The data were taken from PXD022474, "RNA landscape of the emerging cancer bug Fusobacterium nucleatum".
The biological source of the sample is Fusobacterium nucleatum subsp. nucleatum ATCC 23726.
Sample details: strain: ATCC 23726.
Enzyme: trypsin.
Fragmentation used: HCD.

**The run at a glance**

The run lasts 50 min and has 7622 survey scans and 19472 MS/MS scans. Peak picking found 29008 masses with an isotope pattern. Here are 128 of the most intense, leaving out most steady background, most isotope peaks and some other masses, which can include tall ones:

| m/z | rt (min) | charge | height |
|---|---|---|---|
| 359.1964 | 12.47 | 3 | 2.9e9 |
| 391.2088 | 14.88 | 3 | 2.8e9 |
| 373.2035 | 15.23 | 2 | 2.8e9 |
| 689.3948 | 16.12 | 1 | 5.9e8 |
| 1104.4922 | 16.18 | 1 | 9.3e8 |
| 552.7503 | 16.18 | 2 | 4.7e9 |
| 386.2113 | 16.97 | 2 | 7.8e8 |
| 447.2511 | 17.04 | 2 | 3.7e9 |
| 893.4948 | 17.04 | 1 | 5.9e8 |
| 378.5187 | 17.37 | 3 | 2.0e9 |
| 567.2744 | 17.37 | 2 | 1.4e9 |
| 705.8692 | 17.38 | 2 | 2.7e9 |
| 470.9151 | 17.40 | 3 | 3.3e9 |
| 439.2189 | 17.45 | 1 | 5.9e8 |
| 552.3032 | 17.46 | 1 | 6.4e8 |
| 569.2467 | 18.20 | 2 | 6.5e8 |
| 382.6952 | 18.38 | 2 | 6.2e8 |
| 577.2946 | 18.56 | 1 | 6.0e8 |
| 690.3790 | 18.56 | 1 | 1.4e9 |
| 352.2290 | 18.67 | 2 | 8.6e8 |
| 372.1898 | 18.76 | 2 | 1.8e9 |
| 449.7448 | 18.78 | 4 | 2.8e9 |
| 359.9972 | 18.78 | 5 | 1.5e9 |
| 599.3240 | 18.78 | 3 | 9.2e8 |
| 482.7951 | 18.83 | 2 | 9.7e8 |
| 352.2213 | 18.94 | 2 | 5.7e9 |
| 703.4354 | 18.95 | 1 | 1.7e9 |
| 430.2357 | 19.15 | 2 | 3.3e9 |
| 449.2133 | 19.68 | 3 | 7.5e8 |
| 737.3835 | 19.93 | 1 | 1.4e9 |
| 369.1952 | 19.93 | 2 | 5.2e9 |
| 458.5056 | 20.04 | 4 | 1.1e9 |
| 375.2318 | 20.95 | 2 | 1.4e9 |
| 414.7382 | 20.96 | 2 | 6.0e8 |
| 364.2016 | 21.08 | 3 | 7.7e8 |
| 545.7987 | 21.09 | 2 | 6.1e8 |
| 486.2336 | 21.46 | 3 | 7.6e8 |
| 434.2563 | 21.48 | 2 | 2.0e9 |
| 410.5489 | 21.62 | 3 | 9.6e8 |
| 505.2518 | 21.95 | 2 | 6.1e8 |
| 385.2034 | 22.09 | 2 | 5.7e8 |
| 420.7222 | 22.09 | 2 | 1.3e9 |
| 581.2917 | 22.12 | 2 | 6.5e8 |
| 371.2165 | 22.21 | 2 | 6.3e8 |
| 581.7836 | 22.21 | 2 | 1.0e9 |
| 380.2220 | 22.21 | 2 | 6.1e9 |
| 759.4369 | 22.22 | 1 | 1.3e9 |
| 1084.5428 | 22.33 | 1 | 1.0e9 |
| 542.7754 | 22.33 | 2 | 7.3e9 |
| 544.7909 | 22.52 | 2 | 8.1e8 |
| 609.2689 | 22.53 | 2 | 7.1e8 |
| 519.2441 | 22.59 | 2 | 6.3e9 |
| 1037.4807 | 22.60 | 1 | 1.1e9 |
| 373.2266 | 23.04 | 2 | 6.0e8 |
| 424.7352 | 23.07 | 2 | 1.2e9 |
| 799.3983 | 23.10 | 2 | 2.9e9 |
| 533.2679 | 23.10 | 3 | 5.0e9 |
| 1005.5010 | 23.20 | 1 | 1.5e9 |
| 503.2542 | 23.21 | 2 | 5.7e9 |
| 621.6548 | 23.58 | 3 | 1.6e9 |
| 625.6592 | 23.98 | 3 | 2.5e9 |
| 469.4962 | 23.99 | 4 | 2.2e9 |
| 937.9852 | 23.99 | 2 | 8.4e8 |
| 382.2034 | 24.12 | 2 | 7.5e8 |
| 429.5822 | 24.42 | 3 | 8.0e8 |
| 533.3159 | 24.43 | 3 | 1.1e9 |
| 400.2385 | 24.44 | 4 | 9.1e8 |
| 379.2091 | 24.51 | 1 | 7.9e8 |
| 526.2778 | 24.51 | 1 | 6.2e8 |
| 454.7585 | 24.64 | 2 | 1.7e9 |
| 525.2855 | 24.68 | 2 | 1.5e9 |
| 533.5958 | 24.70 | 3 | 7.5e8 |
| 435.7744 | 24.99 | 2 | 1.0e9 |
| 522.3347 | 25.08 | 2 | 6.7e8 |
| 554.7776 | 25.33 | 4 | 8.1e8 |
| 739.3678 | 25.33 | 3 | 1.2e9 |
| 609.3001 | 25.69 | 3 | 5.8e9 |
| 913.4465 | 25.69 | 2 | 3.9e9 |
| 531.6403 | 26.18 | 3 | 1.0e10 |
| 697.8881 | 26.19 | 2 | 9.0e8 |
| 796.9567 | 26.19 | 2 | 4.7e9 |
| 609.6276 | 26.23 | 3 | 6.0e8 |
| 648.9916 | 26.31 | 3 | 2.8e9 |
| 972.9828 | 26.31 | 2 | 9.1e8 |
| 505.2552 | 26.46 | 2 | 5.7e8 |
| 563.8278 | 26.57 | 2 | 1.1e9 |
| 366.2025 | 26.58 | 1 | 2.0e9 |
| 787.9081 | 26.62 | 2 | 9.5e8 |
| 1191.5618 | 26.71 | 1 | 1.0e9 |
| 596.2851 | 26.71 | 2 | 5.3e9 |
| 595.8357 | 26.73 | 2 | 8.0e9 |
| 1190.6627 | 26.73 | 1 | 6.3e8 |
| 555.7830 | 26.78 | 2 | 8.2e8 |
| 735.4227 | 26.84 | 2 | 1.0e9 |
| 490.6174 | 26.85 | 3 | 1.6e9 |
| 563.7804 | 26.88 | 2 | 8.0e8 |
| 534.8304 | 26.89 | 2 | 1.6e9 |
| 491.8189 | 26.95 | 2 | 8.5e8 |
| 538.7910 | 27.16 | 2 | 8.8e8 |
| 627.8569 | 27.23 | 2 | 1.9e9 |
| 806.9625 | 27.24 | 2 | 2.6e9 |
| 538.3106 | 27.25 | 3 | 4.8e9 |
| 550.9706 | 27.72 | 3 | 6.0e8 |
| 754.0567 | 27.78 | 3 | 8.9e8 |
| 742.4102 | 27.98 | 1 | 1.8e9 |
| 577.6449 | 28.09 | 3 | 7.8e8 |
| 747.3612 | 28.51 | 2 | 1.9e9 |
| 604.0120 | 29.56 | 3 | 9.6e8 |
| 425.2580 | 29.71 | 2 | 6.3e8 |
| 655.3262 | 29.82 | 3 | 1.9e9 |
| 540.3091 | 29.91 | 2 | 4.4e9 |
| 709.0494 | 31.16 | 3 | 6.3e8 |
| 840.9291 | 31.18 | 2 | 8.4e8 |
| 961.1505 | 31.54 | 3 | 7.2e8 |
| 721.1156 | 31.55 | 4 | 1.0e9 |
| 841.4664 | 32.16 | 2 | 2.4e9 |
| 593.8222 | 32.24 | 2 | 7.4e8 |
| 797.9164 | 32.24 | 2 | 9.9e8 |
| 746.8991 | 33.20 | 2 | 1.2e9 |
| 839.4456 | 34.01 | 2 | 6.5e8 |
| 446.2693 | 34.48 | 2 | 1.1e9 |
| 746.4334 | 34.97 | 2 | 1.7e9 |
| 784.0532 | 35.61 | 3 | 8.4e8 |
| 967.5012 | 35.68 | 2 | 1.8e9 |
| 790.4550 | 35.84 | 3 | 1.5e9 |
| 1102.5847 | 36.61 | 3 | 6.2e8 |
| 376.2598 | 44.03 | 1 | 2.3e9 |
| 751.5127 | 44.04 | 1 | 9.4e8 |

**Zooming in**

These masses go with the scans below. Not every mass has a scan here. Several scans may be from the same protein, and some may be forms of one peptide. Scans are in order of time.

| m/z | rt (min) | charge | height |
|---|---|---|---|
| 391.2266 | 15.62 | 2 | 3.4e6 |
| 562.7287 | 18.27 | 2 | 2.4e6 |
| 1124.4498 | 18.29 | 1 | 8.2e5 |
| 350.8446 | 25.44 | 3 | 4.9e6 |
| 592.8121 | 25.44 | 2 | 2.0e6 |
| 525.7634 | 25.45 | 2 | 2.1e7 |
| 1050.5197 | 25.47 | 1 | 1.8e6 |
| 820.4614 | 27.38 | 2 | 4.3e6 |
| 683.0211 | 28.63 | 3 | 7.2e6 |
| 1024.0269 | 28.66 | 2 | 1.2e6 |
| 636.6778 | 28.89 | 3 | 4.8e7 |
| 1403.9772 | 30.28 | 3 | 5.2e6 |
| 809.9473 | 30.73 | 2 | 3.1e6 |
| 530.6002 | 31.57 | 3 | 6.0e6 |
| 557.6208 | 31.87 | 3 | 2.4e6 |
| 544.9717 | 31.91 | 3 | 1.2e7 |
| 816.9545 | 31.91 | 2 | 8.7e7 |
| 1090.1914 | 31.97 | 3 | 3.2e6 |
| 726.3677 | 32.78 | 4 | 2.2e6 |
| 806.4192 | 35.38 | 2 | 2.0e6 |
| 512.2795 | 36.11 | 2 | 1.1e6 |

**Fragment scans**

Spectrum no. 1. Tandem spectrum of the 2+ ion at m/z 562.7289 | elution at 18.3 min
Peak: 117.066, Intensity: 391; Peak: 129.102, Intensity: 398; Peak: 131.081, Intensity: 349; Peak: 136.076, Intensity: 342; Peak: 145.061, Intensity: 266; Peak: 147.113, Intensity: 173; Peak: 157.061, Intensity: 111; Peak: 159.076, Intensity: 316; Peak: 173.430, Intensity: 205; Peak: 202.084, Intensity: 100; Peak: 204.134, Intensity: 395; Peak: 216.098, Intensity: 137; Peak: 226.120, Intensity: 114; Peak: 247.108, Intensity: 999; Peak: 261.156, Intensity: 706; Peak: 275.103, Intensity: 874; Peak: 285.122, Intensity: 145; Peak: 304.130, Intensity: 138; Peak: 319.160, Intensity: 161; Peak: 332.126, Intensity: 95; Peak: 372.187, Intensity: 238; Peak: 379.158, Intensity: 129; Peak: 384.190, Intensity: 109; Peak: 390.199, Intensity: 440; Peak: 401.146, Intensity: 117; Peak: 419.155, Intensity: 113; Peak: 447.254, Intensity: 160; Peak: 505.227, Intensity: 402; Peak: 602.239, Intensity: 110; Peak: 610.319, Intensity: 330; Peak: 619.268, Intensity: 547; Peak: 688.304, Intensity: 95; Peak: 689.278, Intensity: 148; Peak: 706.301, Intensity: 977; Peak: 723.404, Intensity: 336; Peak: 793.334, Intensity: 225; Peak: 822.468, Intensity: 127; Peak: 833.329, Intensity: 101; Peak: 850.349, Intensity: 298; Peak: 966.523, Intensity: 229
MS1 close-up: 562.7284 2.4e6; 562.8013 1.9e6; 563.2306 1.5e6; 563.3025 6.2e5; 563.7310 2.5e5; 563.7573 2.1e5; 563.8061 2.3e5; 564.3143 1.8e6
Sequence: (pyro)-QYGSSNDEGGK
Posterior probability: 0.99
Source protein: Lipoprotein (FN1899, Q8RHU4)
Peak labels:
247.108 → a2
706.301 → y7
275.103 → b2
261.156 → y3
619.268 → y6
390.199 → y4
505.227 → y5
129.102 → y1-H2O
204.134 → y2
117.066 → int(GS-CO)
136.076 → immonium Y
850.349 → y9
145.061 → int(GS)
372.187 → y4-H2O
793.334 → y8
147.113 → y1
689.278 → y7-NH3
304.130 → a3
401.146 → b4-H2O
419.155 → b4
602.239 → y6-NH3
833.329 → y9-NH3
202.084 → int(SN)
332.126 → b3
Probable second peptide in the scan: SAGSVIYKDGK [z=2] - b2 159.076, b3 216.098, y3 319.160, y4 447.254, y5 610.319, y6 723.404, y7 822.468, y9 966.523

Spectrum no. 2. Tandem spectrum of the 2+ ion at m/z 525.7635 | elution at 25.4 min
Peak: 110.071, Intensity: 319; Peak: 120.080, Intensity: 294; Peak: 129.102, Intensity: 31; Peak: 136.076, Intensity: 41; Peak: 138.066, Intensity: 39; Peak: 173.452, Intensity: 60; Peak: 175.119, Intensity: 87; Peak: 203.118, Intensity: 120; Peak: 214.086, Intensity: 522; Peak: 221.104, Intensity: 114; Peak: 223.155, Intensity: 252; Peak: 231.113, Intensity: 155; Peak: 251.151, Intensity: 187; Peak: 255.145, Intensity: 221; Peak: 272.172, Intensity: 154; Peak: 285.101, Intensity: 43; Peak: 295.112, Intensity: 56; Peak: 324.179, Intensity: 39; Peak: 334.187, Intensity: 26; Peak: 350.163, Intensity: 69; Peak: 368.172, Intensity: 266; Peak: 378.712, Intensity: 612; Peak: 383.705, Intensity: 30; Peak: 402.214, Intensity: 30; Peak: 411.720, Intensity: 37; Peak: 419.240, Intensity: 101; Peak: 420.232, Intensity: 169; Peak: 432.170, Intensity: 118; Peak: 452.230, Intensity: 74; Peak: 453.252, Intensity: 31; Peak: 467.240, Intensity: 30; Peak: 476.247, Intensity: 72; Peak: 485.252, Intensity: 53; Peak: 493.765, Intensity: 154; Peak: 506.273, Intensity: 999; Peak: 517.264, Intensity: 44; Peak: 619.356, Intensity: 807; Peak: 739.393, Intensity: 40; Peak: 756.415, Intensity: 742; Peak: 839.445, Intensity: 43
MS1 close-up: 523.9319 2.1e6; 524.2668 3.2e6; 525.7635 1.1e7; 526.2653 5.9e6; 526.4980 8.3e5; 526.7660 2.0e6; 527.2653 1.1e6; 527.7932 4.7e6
Sequence: FM(ox)HISFPR
Posterior probability: 0.99
Source protein: Lipoprotein (FN1899, Q8RHU4)
Peak labels:
506.273 → y4
619.356 → y5
756.415 → y6
378.712 → y6++
110.071 → immonium H
120.080 → immonium F
368.172 → b3-CH4SO
223.155 → int(HI-CO)
255.145 → y2-NH3
251.151 → int(HI)
420.232 → y7-CH4SO++
231.113 → b2-CH4SO
493.765 → parent-CH4SO++
272.172 → y2
432.170 → b3
419.240 → y3
175.119 → y1
452.230 → y7++
295.112 → b2
485.252 → int(HISF)
285.101 → int(M(ox)H)
739.393 → y6-NH3
402.214 → y3-NH3

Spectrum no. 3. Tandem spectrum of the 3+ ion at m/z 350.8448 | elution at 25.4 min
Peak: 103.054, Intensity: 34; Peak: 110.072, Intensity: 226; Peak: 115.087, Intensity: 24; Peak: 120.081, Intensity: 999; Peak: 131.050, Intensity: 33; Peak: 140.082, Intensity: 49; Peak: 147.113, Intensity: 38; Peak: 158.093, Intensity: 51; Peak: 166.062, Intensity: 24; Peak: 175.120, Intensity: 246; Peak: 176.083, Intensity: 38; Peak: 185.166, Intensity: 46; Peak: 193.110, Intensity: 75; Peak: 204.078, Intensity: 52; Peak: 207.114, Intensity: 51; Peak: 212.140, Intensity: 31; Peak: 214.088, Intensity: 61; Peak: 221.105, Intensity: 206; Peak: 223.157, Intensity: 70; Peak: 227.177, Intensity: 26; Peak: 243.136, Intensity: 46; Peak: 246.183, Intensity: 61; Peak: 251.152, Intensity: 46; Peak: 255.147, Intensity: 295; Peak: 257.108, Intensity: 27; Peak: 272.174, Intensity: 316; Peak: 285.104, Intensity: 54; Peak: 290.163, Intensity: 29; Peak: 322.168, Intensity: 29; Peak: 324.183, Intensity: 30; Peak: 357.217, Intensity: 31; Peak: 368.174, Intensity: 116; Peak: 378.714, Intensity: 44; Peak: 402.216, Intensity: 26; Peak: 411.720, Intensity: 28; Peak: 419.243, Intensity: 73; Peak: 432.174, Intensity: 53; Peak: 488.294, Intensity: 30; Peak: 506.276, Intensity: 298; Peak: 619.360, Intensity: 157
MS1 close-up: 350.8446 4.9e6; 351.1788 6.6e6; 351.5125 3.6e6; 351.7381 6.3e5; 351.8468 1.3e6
The same neutral mass as scan 2, in a different charge state and at about the same time. The peaks in common include that scan's b3, y1, y2, y3, y4, y5 and y6++.
Sequence: FM(ox)HISFPR
Posterior probability: 0.99
Source protein: Lipoprotein (FN1899, Q8RHU4)
Peak labels:
120.081 → immonium F
272.174 → y2
506.276 → y4
255.147 → y2-NH3
175.120 → y1
110.072 → immonium H
619.360 → y5
368.174 → b3-CH4SO
419.243 → y3
223.157 → int(HI-CO)
285.104 → int(M(ox)H)
432.174 → b3
158.093 → y1-NH3
251.152 → int(HI)
378.714 → y6++
257.108 → int(M(ox)H-CO)
402.216 → y3-NH3

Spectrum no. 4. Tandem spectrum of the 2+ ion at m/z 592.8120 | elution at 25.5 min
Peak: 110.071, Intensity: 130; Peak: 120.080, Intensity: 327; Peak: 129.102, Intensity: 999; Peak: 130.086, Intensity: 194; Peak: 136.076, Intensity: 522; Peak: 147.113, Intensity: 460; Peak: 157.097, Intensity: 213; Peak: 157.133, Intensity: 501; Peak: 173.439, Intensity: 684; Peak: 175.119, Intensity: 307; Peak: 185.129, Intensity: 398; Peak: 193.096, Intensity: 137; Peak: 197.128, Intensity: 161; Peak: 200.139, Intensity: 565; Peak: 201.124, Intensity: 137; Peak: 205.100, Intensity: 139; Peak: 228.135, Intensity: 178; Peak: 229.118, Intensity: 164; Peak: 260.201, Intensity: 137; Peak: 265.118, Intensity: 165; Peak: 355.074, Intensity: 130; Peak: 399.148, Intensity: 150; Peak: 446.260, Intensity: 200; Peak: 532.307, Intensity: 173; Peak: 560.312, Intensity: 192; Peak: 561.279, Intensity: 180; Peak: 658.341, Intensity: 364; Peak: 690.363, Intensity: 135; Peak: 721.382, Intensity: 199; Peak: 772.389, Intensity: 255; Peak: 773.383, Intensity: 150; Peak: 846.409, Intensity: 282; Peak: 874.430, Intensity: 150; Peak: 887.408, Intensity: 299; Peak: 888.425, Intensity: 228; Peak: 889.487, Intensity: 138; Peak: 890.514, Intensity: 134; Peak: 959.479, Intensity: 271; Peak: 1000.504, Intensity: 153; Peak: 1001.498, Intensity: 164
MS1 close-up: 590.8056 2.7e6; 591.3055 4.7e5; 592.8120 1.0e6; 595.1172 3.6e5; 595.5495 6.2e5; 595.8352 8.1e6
Sequence: LALDNPDGEIK
Posterior probability: 0.99
Source protein: Efflux transporter, RND family, MFP subunit (HMPREF0397_1743, D5REV8)
Peak labels:
129.102 → y1-H2O
157.133 → a2
147.113 → y1
185.129 → b2
658.341 → y6
887.408 → y8
772.389 → y7
446.260 → y4
130.086 → y1-NH3
561.279 → y5
1000.504 → y9
399.148 → int(PDGE)
260.201 → y2

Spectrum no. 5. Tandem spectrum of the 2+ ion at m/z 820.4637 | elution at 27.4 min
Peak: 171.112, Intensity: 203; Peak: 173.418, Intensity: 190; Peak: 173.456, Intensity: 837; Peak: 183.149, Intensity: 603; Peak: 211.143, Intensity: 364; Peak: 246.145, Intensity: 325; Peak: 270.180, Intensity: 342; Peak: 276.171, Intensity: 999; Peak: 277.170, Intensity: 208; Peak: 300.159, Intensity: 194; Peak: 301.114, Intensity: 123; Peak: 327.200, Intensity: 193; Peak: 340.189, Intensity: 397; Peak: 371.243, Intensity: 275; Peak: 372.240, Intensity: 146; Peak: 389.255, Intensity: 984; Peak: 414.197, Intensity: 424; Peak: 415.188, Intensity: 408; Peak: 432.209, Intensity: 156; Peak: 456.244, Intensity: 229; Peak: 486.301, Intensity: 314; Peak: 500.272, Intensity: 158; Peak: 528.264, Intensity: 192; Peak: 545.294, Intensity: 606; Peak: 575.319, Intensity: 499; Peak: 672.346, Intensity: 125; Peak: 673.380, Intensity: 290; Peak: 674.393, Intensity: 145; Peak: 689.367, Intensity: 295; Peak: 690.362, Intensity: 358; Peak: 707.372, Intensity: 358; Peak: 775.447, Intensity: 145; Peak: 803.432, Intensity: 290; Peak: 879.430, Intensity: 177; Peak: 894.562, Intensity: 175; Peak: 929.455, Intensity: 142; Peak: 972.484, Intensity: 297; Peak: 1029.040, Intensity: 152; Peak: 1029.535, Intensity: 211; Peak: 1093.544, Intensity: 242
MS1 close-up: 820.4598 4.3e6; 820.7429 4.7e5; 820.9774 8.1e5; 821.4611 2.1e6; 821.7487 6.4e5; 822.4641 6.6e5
Sequence: no reliable match

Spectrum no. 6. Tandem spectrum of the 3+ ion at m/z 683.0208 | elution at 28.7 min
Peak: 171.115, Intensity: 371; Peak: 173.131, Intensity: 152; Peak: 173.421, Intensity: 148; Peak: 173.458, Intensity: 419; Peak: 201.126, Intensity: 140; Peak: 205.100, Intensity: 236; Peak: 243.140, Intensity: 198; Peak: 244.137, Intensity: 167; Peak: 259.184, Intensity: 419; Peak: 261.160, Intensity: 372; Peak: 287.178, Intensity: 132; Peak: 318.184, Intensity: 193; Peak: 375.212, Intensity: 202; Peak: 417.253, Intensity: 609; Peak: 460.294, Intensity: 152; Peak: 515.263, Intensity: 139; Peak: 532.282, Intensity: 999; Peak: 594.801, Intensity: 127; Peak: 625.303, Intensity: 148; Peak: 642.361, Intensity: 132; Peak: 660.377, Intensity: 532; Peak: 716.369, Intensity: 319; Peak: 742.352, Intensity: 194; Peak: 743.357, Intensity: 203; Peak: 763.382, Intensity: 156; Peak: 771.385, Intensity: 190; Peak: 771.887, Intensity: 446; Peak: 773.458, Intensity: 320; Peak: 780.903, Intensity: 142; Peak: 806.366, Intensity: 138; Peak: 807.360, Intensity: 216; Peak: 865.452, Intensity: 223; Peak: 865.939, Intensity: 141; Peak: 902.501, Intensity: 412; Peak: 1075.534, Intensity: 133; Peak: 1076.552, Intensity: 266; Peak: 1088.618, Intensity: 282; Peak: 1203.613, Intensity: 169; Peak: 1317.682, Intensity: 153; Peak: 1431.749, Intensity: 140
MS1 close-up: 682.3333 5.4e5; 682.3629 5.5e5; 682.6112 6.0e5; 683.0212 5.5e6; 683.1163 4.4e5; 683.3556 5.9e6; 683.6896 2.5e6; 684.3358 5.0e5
Sequence: GLFGLQNNDSVEIKN(deam)GVNK
Posterior probability: 0.98
Source protein: Efflux transporter, RND family, MFP subunit (HMPREF0397_1743, D5REV8)
Peak labels:
532.282 → y5
417.253 → y4
660.377 → y6
771.887 → y14-NH3++
902.501 → y8
261.160 → y2
171.115 → b2
773.458 → y7
716.369 → y13++
1088.618 → y10
205.100 → int(FG)
865.452 → y16++
375.212 → b4
318.184 → b3
771.385 → y14-H2O++
1203.613 → y11
244.137 → y2-NH3
1317.682 → y12
1431.749 → y13
515.263 → y5-NH3

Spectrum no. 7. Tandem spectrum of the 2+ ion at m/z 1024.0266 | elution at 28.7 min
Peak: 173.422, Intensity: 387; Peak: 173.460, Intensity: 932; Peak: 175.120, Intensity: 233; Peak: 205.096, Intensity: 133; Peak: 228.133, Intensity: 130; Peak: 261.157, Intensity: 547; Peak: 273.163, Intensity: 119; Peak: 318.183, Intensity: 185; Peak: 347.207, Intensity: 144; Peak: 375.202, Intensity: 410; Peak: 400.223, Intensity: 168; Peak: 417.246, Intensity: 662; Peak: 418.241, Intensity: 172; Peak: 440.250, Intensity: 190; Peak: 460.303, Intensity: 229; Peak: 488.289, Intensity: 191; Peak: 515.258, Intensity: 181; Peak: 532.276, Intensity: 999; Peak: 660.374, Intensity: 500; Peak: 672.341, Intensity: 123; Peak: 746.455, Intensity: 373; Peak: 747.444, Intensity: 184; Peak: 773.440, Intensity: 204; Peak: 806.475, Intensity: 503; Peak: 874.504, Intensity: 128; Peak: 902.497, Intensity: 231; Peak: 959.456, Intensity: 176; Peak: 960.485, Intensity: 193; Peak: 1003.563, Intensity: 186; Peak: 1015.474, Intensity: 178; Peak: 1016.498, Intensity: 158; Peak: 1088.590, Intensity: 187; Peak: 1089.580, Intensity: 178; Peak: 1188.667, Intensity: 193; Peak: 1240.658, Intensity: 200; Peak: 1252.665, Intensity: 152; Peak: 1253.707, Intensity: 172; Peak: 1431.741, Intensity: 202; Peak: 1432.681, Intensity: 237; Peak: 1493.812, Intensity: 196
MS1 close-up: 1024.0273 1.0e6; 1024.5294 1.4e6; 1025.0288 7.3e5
Same neutral mass as scan 6, at another charge and at about the same time. Shared peaks include that scan's b3, b4, y2, y4, y5, y6, y7 and y8.
Sequence: GLFGLQNNDSVEIKN(deam)GVNK
Posterior probability: 0.99
Source protein: Efflux transporter, RND family, MFP subunit (HMPREF0397_1743, D5REV8)
Peak labels:
532.276 → y5
417.246 → y4
261.157 → y2
660.374 → y6
375.202 → b4
902.497 → y8
773.440 → y7
488.289 → b5
1088.590 → y10
318.183 → b3
959.456 → b9
400.223 → y4-NH3
347.207 → a4
205.096 → int(FG)

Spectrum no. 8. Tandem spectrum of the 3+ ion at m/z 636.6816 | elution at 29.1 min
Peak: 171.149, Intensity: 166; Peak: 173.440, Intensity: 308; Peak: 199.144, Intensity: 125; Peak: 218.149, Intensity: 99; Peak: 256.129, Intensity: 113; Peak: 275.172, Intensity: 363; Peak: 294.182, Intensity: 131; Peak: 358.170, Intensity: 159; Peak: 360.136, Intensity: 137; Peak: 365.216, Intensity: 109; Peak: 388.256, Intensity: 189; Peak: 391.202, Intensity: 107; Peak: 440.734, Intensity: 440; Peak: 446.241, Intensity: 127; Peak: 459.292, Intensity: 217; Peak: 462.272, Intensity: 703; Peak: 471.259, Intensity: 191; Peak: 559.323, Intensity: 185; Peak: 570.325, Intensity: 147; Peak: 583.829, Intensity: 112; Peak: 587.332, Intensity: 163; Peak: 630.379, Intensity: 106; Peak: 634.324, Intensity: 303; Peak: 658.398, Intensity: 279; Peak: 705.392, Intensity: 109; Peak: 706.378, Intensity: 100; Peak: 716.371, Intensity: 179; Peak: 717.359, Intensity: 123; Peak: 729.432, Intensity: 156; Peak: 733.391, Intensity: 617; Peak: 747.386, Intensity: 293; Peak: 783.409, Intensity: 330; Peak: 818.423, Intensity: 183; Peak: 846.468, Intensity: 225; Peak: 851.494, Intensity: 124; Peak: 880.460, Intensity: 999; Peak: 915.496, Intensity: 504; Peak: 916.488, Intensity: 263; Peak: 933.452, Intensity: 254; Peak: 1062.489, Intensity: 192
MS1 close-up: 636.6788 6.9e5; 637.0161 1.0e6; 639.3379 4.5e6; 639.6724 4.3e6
Sequence: M(ox)KAVIVAEGIPGTYPAFK
Posterior probability: 0.95
Other contenders: M(ox)KAIVVAEGIPGTYPAFK (confidence 0.05)
More than one peptide fits the precursor and some of the fragments.
Source protein: Lipoprotein (FN1899, Q8RHU4)
Peak labels for the first candidate:
880.460 → y8
462.272 → y4
915.496 → b9
440.734 → y8++
783.409 → y7
658.398 → b6
559.323 → b5
729.432 → b7
294.182 → y2
446.241 → b4
256.129 → int(PGT)
365.216 → y3
Probable second peptide in the scan: KNNLYVIEDAC(cam)QAIGAK [z=3] - y2 218.149, y3 275.172, y4 388.256, y5 459.292, y7 747.386, y8 818.423, y9 933.452, y10 1062.489

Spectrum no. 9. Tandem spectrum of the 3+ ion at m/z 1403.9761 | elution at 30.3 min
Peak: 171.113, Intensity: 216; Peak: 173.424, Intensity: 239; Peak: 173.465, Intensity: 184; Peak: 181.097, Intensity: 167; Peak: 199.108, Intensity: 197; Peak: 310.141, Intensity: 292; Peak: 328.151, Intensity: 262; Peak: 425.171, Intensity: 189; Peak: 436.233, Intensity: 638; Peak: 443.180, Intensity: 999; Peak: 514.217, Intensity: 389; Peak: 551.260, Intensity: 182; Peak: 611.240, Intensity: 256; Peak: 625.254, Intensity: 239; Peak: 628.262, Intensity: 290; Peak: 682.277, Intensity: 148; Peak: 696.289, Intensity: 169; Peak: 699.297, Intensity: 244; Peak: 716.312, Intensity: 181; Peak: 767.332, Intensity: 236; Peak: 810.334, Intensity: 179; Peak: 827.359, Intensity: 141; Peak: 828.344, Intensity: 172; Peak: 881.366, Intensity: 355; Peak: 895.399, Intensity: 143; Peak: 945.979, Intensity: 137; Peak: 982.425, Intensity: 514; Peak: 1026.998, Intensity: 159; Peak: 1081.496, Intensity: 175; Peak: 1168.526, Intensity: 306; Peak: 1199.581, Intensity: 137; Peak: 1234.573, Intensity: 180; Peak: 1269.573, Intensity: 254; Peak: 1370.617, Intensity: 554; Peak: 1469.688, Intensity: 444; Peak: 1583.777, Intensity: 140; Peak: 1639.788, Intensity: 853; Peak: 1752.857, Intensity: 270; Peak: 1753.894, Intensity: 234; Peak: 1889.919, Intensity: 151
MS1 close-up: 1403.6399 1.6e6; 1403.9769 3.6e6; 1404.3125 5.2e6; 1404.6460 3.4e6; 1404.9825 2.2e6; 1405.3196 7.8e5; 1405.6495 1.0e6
Sequence: EAPTEDANAQQEAASEVATQDYHIGIVTTSVSQSEDNFR at M+1
Posterior probability: 0.85
Other contenders: anything else (confidence 0.15)
Source protein: Lipoprotein (FN1899, Q8RHU4)
Peak labels:
443.180 → int(PTED)
1639.788 → y15
436.233 → y3
1370.617 → y12
982.425 → y8
1469.688 → y13
514.217 → int(PTEDA)
881.366 → b9-H2O
1168.526 → y10
310.141 → int(PTE-H2O)
628.262 → int(PTEDAN)
1752.857 → y16
328.151 → int(PTE)
1269.573 → y11
625.254 → b6-H2O
767.332 → y6
171.113 → int(VA)
199.108 → int(PT)
551.260 → y4
1234.573 → y22++
810.334 → b8-H2O
1081.496 → y9
828.344 → b8
696.289 → b7-H2O
181.097 → int(PT-H2O)
1026.998 → y18++
1889.919 → y17
895.399 → y7

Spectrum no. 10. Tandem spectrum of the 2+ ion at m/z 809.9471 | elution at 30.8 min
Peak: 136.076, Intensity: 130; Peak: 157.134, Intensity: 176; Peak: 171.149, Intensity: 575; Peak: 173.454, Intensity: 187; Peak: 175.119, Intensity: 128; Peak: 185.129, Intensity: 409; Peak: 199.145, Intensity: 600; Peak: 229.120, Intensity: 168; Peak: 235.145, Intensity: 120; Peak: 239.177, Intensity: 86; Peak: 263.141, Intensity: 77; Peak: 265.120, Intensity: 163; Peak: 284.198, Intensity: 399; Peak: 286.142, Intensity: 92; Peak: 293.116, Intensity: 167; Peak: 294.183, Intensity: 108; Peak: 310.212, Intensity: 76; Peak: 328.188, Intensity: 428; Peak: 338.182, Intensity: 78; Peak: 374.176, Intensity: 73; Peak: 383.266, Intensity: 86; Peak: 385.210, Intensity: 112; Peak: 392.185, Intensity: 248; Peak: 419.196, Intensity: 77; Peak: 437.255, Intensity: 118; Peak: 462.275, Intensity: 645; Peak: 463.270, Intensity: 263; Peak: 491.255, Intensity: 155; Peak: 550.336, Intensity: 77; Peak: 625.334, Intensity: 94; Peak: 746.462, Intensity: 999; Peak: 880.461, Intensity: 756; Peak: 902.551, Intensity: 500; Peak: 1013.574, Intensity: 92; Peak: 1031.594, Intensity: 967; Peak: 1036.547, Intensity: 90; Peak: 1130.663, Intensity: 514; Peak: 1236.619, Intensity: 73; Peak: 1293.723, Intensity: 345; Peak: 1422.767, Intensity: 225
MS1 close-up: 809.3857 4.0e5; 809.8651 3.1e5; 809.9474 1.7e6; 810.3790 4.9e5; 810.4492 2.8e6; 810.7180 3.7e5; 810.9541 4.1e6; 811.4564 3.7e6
Sequence: AIVVAEGVPGTYPAFK
Posterior probability: 0.99
Source protein: a variant or close relative of Lipoprotein (FN1899, Q8RHU4)
Peak labels:
880.461 → y8
462.275 → y4
185.129 → b2
284.198 → b3
157.134 → a2
136.076 → immonium Y
294.183 → y2
625.334 → y5
286.142 → int(EGV)
1036.547 → y10
383.266 → b4
419.196 → int(PGTY)
1236.619 → y12

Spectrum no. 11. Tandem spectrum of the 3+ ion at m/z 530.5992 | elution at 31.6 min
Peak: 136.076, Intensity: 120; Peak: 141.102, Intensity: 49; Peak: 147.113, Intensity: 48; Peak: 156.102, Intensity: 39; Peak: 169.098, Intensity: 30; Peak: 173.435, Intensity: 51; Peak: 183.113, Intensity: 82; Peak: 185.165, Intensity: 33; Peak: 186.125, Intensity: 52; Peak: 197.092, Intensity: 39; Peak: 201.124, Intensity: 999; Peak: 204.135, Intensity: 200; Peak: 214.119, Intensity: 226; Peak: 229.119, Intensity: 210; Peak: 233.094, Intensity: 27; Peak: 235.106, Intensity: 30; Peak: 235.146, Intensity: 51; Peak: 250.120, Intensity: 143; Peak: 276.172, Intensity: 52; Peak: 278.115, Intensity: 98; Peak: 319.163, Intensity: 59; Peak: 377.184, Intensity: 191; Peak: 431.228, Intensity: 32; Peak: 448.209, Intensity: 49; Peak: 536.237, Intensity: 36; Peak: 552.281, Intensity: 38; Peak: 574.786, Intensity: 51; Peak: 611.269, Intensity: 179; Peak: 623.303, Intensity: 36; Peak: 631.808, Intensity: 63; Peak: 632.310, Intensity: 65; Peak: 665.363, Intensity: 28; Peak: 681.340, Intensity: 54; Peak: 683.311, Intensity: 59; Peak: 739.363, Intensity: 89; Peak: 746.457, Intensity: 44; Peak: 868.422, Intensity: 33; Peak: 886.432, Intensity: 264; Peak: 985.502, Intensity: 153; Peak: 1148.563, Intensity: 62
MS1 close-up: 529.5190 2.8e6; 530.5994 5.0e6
Sequence: DLVNYVFKYEDGK
Posterior probability: 0.99
Source protein: Efflux transporter, RND family, MFP subunit (HMPREF0397_1743, D5REV8)
Peak labels:
201.124 → a2
886.432 → y7
214.119 → int(VN)
229.119 → b2
204.135 → y2
377.184 → int(VNY)
611.269 → y5
985.502 → y8
250.120 → int(NY-CO)
136.076 → immonium Y
278.115 → int(NY)
739.363 → y6
632.310 → y10++ isotope
631.808 → y10++
1148.563 → y9
319.163 → y3
681.340 → y11++
276.172 → int(FK)
186.125 → y2-H2O
574.786 → y9++
448.209 → y4
147.113 → y1
536.237 → int(KYED)
868.422 → y7-H2O

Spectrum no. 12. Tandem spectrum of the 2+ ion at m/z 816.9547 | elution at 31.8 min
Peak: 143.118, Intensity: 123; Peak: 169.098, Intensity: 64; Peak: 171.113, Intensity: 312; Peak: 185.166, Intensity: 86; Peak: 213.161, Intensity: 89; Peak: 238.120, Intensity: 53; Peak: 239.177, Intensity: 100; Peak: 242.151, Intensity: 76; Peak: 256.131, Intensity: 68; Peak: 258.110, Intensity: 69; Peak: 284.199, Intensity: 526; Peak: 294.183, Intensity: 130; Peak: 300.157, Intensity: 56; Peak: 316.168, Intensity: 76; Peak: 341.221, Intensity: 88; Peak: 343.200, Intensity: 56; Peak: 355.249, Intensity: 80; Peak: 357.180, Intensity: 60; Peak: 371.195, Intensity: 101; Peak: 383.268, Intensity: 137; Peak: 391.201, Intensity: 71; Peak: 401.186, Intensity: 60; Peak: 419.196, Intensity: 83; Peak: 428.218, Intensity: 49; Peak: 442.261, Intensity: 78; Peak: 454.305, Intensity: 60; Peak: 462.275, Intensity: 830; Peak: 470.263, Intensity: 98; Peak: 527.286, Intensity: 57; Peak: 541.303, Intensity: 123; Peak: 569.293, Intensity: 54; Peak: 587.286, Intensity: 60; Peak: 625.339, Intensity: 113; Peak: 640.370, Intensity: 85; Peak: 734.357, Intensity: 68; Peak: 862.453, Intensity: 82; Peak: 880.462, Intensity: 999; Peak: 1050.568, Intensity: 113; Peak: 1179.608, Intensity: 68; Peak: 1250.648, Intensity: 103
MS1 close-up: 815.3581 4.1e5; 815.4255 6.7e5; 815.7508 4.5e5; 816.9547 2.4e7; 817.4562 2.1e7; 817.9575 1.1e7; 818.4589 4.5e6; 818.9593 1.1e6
Relative to scan 8, this peptide measures about 275.13 Da lighter. Recurring here: scan 8's y2, y4 and y8. Moved by the same mass: scan 8's b4 to 171.113 (b2 here), b5 to 284.199 (b3 here), b6 to 383.268 (b4 here), b7 to 454.305 (b5 here), b9 to 640.370 (b7 here).
Sequence: AVIVAEGIPGTYPAFK
Posterior probability: 0.98
Source protein: Lipoprotein (FN1899, Q8RHU4)
Peak labels:
880.462 → y8
462.275 → y4
284.199 → b3
171.113 → b2
383.268 → b4
294.183 → y2
143.118 → a2
1050.568 → y10
625.339 → y5
1250.648 → y12
371.195 → int(AEGI)
213.161 → int(VI)
185.166 → int(VI-CO)
640.370 → b7
419.196 → int(PGTY)
862.453 → y8-H2O
316.168 → int(PAF)
258.110 → int(AEG)
1179.608 → y11
256.131 → int(PGT)
169.098 → int(PA)
357.180 → int(VAEG)
587.286 → int(PGTYPA)
454.305 → b5
300.157 → int(VAE)
238.120 → int(PGT-H2O)

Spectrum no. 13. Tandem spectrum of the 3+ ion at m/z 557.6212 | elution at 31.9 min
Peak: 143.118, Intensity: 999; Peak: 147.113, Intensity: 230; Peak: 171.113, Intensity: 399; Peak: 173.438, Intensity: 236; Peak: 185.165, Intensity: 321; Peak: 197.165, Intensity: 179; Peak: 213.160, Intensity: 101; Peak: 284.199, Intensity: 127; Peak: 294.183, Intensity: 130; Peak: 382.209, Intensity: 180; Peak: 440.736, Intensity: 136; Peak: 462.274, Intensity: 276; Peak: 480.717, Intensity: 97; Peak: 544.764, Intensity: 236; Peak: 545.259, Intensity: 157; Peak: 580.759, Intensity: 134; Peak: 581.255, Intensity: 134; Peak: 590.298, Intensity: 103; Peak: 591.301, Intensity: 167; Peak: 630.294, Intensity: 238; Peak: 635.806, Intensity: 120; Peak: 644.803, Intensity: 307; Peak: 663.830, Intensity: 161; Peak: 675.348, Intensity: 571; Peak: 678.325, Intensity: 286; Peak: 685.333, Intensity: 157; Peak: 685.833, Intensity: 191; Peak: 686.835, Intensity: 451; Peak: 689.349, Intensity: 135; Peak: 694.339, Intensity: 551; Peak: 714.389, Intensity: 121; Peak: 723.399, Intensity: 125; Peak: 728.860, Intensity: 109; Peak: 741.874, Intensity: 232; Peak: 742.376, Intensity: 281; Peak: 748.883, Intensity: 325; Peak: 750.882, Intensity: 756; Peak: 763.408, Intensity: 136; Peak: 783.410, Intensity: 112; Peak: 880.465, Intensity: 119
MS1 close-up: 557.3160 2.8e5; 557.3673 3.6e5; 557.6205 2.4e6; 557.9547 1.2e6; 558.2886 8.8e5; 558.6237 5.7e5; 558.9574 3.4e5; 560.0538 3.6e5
Relative to scan 12, this peptide measures about 37.95 Da heavier. The peaks in common include that scan's b2, b3, y2, y4 and y8. Moved by the same mass: scan 12's b7 to 678.325.
Sequence: AVIVAEGIPGTYPAFK with a calcium ion in place of two protons (+37.947 Da) (unlocalised)
Posterior probability: 0.90
Source protein: Lipoprotein (FN1899, Q8RHU4)
Peak labels:
143.118 → a2
750.882 → y14++
694.339 → y13++
171.113 → b2
185.165 → int(VI-CO)
644.803 → y12++
678.325 → b7
742.376 → y14-H2O++ isotope
462.274 → y4
741.874 → y14-H2O++
147.113 → y1
685.833 → y13-NH3++
685.333 → y13-H2O++
440.736 → y8++
294.183 → y2
284.199 → b3
635.806 → y12-H2O++
880.465 → y8
783.410 → y7
213.160 → int(VI)

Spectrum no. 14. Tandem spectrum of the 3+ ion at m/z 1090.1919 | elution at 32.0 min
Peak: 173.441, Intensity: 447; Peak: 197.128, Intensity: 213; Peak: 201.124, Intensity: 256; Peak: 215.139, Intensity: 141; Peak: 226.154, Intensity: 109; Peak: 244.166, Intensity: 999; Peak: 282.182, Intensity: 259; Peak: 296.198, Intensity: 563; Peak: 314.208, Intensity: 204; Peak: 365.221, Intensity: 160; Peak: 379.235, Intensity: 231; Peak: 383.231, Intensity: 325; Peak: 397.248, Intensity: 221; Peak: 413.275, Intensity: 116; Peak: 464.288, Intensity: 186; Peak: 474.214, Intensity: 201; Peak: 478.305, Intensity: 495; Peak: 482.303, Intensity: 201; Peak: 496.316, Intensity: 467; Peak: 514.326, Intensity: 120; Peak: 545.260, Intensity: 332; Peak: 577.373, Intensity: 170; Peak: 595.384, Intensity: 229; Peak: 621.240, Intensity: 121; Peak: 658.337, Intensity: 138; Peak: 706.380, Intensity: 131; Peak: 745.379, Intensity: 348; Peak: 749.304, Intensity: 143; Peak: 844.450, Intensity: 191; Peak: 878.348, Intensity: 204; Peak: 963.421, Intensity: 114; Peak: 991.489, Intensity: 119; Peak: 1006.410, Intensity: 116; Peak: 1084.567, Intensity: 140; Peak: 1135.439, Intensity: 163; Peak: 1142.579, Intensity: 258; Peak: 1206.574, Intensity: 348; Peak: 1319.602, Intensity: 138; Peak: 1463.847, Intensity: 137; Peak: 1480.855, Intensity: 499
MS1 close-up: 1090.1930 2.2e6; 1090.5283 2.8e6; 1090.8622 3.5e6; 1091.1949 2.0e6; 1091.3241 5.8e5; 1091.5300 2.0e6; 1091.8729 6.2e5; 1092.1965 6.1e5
Sequence: ITVVTVPDNFM(ox)QEQETTISQM(ox)VSLADDPK
Posterior probability: 0.90
Source protein: Lipoprotein (FN1899, Q8RHU4)
Peak labels:
244.166 → y2
296.198 → b3-H2O
496.316 → b5-H2O
1206.574 → y11
745.379 → y7
545.260 → y5
1142.579 → y11-CH4SO
201.124 → int(TV)
595.384 → b6-H2O
397.248 → int(VTVP)
197.128 → b2-H2O
314.208 → b3
474.214 → y4
844.450 → y8
215.139 → b2
658.337 → y6
1319.602 → y23-H2O++
621.240 → int(PDNFM(ox))
514.326 → b5
991.489 → y9
413.275 → b4
226.154 → y2-H2O

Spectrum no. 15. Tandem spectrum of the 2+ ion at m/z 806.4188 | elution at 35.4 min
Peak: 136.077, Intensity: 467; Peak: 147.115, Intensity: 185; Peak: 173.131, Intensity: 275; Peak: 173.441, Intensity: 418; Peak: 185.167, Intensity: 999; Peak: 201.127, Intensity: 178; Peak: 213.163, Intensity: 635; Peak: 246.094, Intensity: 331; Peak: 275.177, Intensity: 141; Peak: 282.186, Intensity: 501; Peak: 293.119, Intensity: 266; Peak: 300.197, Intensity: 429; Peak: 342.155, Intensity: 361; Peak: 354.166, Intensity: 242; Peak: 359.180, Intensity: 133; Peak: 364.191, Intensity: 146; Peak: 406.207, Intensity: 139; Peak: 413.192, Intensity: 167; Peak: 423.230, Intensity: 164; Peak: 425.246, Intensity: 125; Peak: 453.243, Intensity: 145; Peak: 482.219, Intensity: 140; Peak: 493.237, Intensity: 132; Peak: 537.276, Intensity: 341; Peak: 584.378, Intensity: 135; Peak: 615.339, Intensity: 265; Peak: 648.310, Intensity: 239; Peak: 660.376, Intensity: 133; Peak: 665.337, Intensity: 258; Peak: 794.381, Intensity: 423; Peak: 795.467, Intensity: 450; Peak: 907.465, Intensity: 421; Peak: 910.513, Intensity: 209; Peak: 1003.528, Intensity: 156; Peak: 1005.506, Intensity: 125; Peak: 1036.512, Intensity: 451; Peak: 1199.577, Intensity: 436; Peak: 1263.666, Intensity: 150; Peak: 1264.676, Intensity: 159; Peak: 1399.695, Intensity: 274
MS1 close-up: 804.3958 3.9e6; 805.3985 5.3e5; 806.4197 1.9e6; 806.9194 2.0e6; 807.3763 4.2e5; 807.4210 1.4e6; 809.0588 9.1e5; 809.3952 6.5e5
Sequence: LVSLYEIEQNFEK
Posterior probability: 0.99
Source protein: Bacterial transcriptional activator domain-containing protein (HMPREF0397_0290, D5RAQ5)
Peak labels:
185.167 → a2
213.163 → b2
282.186 → b3-H2O
136.077 → immonium Y
1036.512 → y8
1199.577 → y9
300.197 → b3
794.381 → y6
907.465 → y7
537.276 → y4
173.131 → int(SL-CO)
1399.695 → y11
293.119 → int(YE)
665.337 → y5
648.310 → y5-NH3
147.115 → y1
201.127 → int(SL)
423.230 → y3
364.191 → int(SLY)
406.207 → y3-NH3
493.237 → int(SLYE)

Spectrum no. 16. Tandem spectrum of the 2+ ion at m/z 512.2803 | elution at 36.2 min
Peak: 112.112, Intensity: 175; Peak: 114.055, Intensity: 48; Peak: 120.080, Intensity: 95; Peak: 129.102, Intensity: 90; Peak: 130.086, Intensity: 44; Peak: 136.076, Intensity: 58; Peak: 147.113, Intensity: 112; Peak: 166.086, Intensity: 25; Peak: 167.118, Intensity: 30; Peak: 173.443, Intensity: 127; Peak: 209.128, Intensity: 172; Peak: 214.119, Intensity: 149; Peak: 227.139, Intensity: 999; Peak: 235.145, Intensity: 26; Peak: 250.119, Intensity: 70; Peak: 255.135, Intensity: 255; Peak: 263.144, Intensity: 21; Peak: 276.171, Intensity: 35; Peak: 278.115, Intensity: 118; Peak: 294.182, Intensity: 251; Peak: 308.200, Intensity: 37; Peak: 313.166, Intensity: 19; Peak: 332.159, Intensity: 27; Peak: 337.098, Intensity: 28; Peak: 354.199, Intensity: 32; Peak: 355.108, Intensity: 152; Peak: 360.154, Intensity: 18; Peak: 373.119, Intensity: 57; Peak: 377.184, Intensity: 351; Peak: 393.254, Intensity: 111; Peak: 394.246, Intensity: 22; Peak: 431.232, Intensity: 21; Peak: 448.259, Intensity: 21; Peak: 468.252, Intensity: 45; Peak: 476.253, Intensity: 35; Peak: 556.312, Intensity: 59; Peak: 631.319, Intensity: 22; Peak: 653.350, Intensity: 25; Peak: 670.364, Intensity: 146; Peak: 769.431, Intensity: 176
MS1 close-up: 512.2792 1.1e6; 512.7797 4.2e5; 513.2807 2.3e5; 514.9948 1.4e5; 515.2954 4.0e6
Sequence: (+26)-DLVNYVFK
Posterior probability: 0.85
Other contenders: anything else (confidence 0.15)
Source protein: Efflux transporter, RND family, MFP subunit (HMPREF0397_1743, D5REV8)
Peak labels:
227.139 → a2
377.184 → int(VNY)
255.135 → b2
294.182 → y2
769.431 → y6
214.119 → int(VN)
670.364 → y5
278.115 → int(NY)
147.113 → y1
393.254 → y3
120.080 → immonium F
129.102 → y1-H2O
250.119 → int(NY-CO)
556.312 → y4
136.076 → immonium Y
114.055 → a1
468.252 → b4
130.086 → y1-NH3
276.171 → y2-H2O
476.253 → int(VNYV)
354.199 → b3
631.319 → b5

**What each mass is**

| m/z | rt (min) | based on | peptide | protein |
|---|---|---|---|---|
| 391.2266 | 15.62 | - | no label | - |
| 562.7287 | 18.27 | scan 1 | (pyro)-QYGSSNDEGGK | Lipoprotein (Q8RHU4) |
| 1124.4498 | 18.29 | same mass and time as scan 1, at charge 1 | (pyro)-QYGSSNDEGGK | Lipoprotein (Q8RHU4) |
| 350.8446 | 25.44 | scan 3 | FM(ox)HISFPR | Lipoprotein (Q8RHU4) |
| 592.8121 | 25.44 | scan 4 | LALDNPDGEIK | Efflux transporter, RND family, MFP subunit (D5REV8) |
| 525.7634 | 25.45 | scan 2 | FM(ox)HISFPR | Lipoprotein (Q8RHU4) |
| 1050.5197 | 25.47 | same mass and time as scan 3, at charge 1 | FM(ox)HISFPR | Lipoprotein (Q8RHU4) |
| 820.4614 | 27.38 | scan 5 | no label | - |
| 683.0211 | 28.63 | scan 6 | GLFGLQNNDSVEIKN(deam)GVNK | Efflux transporter, RND family, MFP subunit (D5REV8) |
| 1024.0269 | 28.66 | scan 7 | GLFGLQNNDSVEIKN(deam)GVNK | Efflux transporter, RND family, MFP subunit (D5REV8) |
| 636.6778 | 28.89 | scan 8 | M(ox)KAVIVAEGIPGTYPAFK | Lipoprotein (Q8RHU4) |
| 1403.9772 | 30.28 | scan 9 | EAPTEDANAQQEAASEVATQDYHIGIVTTSVSQSEDNFR at M+1 | Lipoprotein (Q8RHU4) |
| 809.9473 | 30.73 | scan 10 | AIVVAEGVPGTYPAFK | a variant or close relative of Lipoprotein (Q8RHU4) |
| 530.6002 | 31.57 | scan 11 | DLVNYVFKYEDGK | Efflux transporter, RND family, MFP subunit (D5REV8) |
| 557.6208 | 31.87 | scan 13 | AVIVAEGIPGTYPAFK and a calcium ion in place of two protons (+37.947 Da), position not fixed by the fragments | Lipoprotein (Q8RHU4) |
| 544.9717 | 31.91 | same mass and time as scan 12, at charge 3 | AVIVAEGIPGTYPAFK | Lipoprotein (Q8RHU4) |
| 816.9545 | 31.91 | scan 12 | AVIVAEGIPGTYPAFK | Lipoprotein (Q8RHU4) |
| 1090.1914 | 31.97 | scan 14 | ITVVTVPDNFM(ox)QEQETTISQM(ox)VSLADDPK | Lipoprotein (Q8RHU4) |
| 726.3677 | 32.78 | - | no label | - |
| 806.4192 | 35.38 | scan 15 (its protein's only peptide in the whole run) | LVSLYEIEQNFEK | Bacterial transcriptional activator domain-containing protein (D5RAQ5) (rests on one peptide) |
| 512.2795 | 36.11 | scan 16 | (+26)-DLVNYVFK | Efflux transporter, RND family, MFP subunit (D5REV8) |

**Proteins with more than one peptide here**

- Scans 1, 2, 3, 8, 9, 10, 12, 13 and 14: 7 peptides of Lipoprotein (FN1899, Q8RHU4) or of its close relatives.
- Scans 4, 6, 7, 11 and 16: 4 peptides of Efflux transporter, RND family, MFP subunit (HMPREF0397_1743, D5REV8). These scans cover residues 269-279, 307-319 and 352-370 of its 370 residues.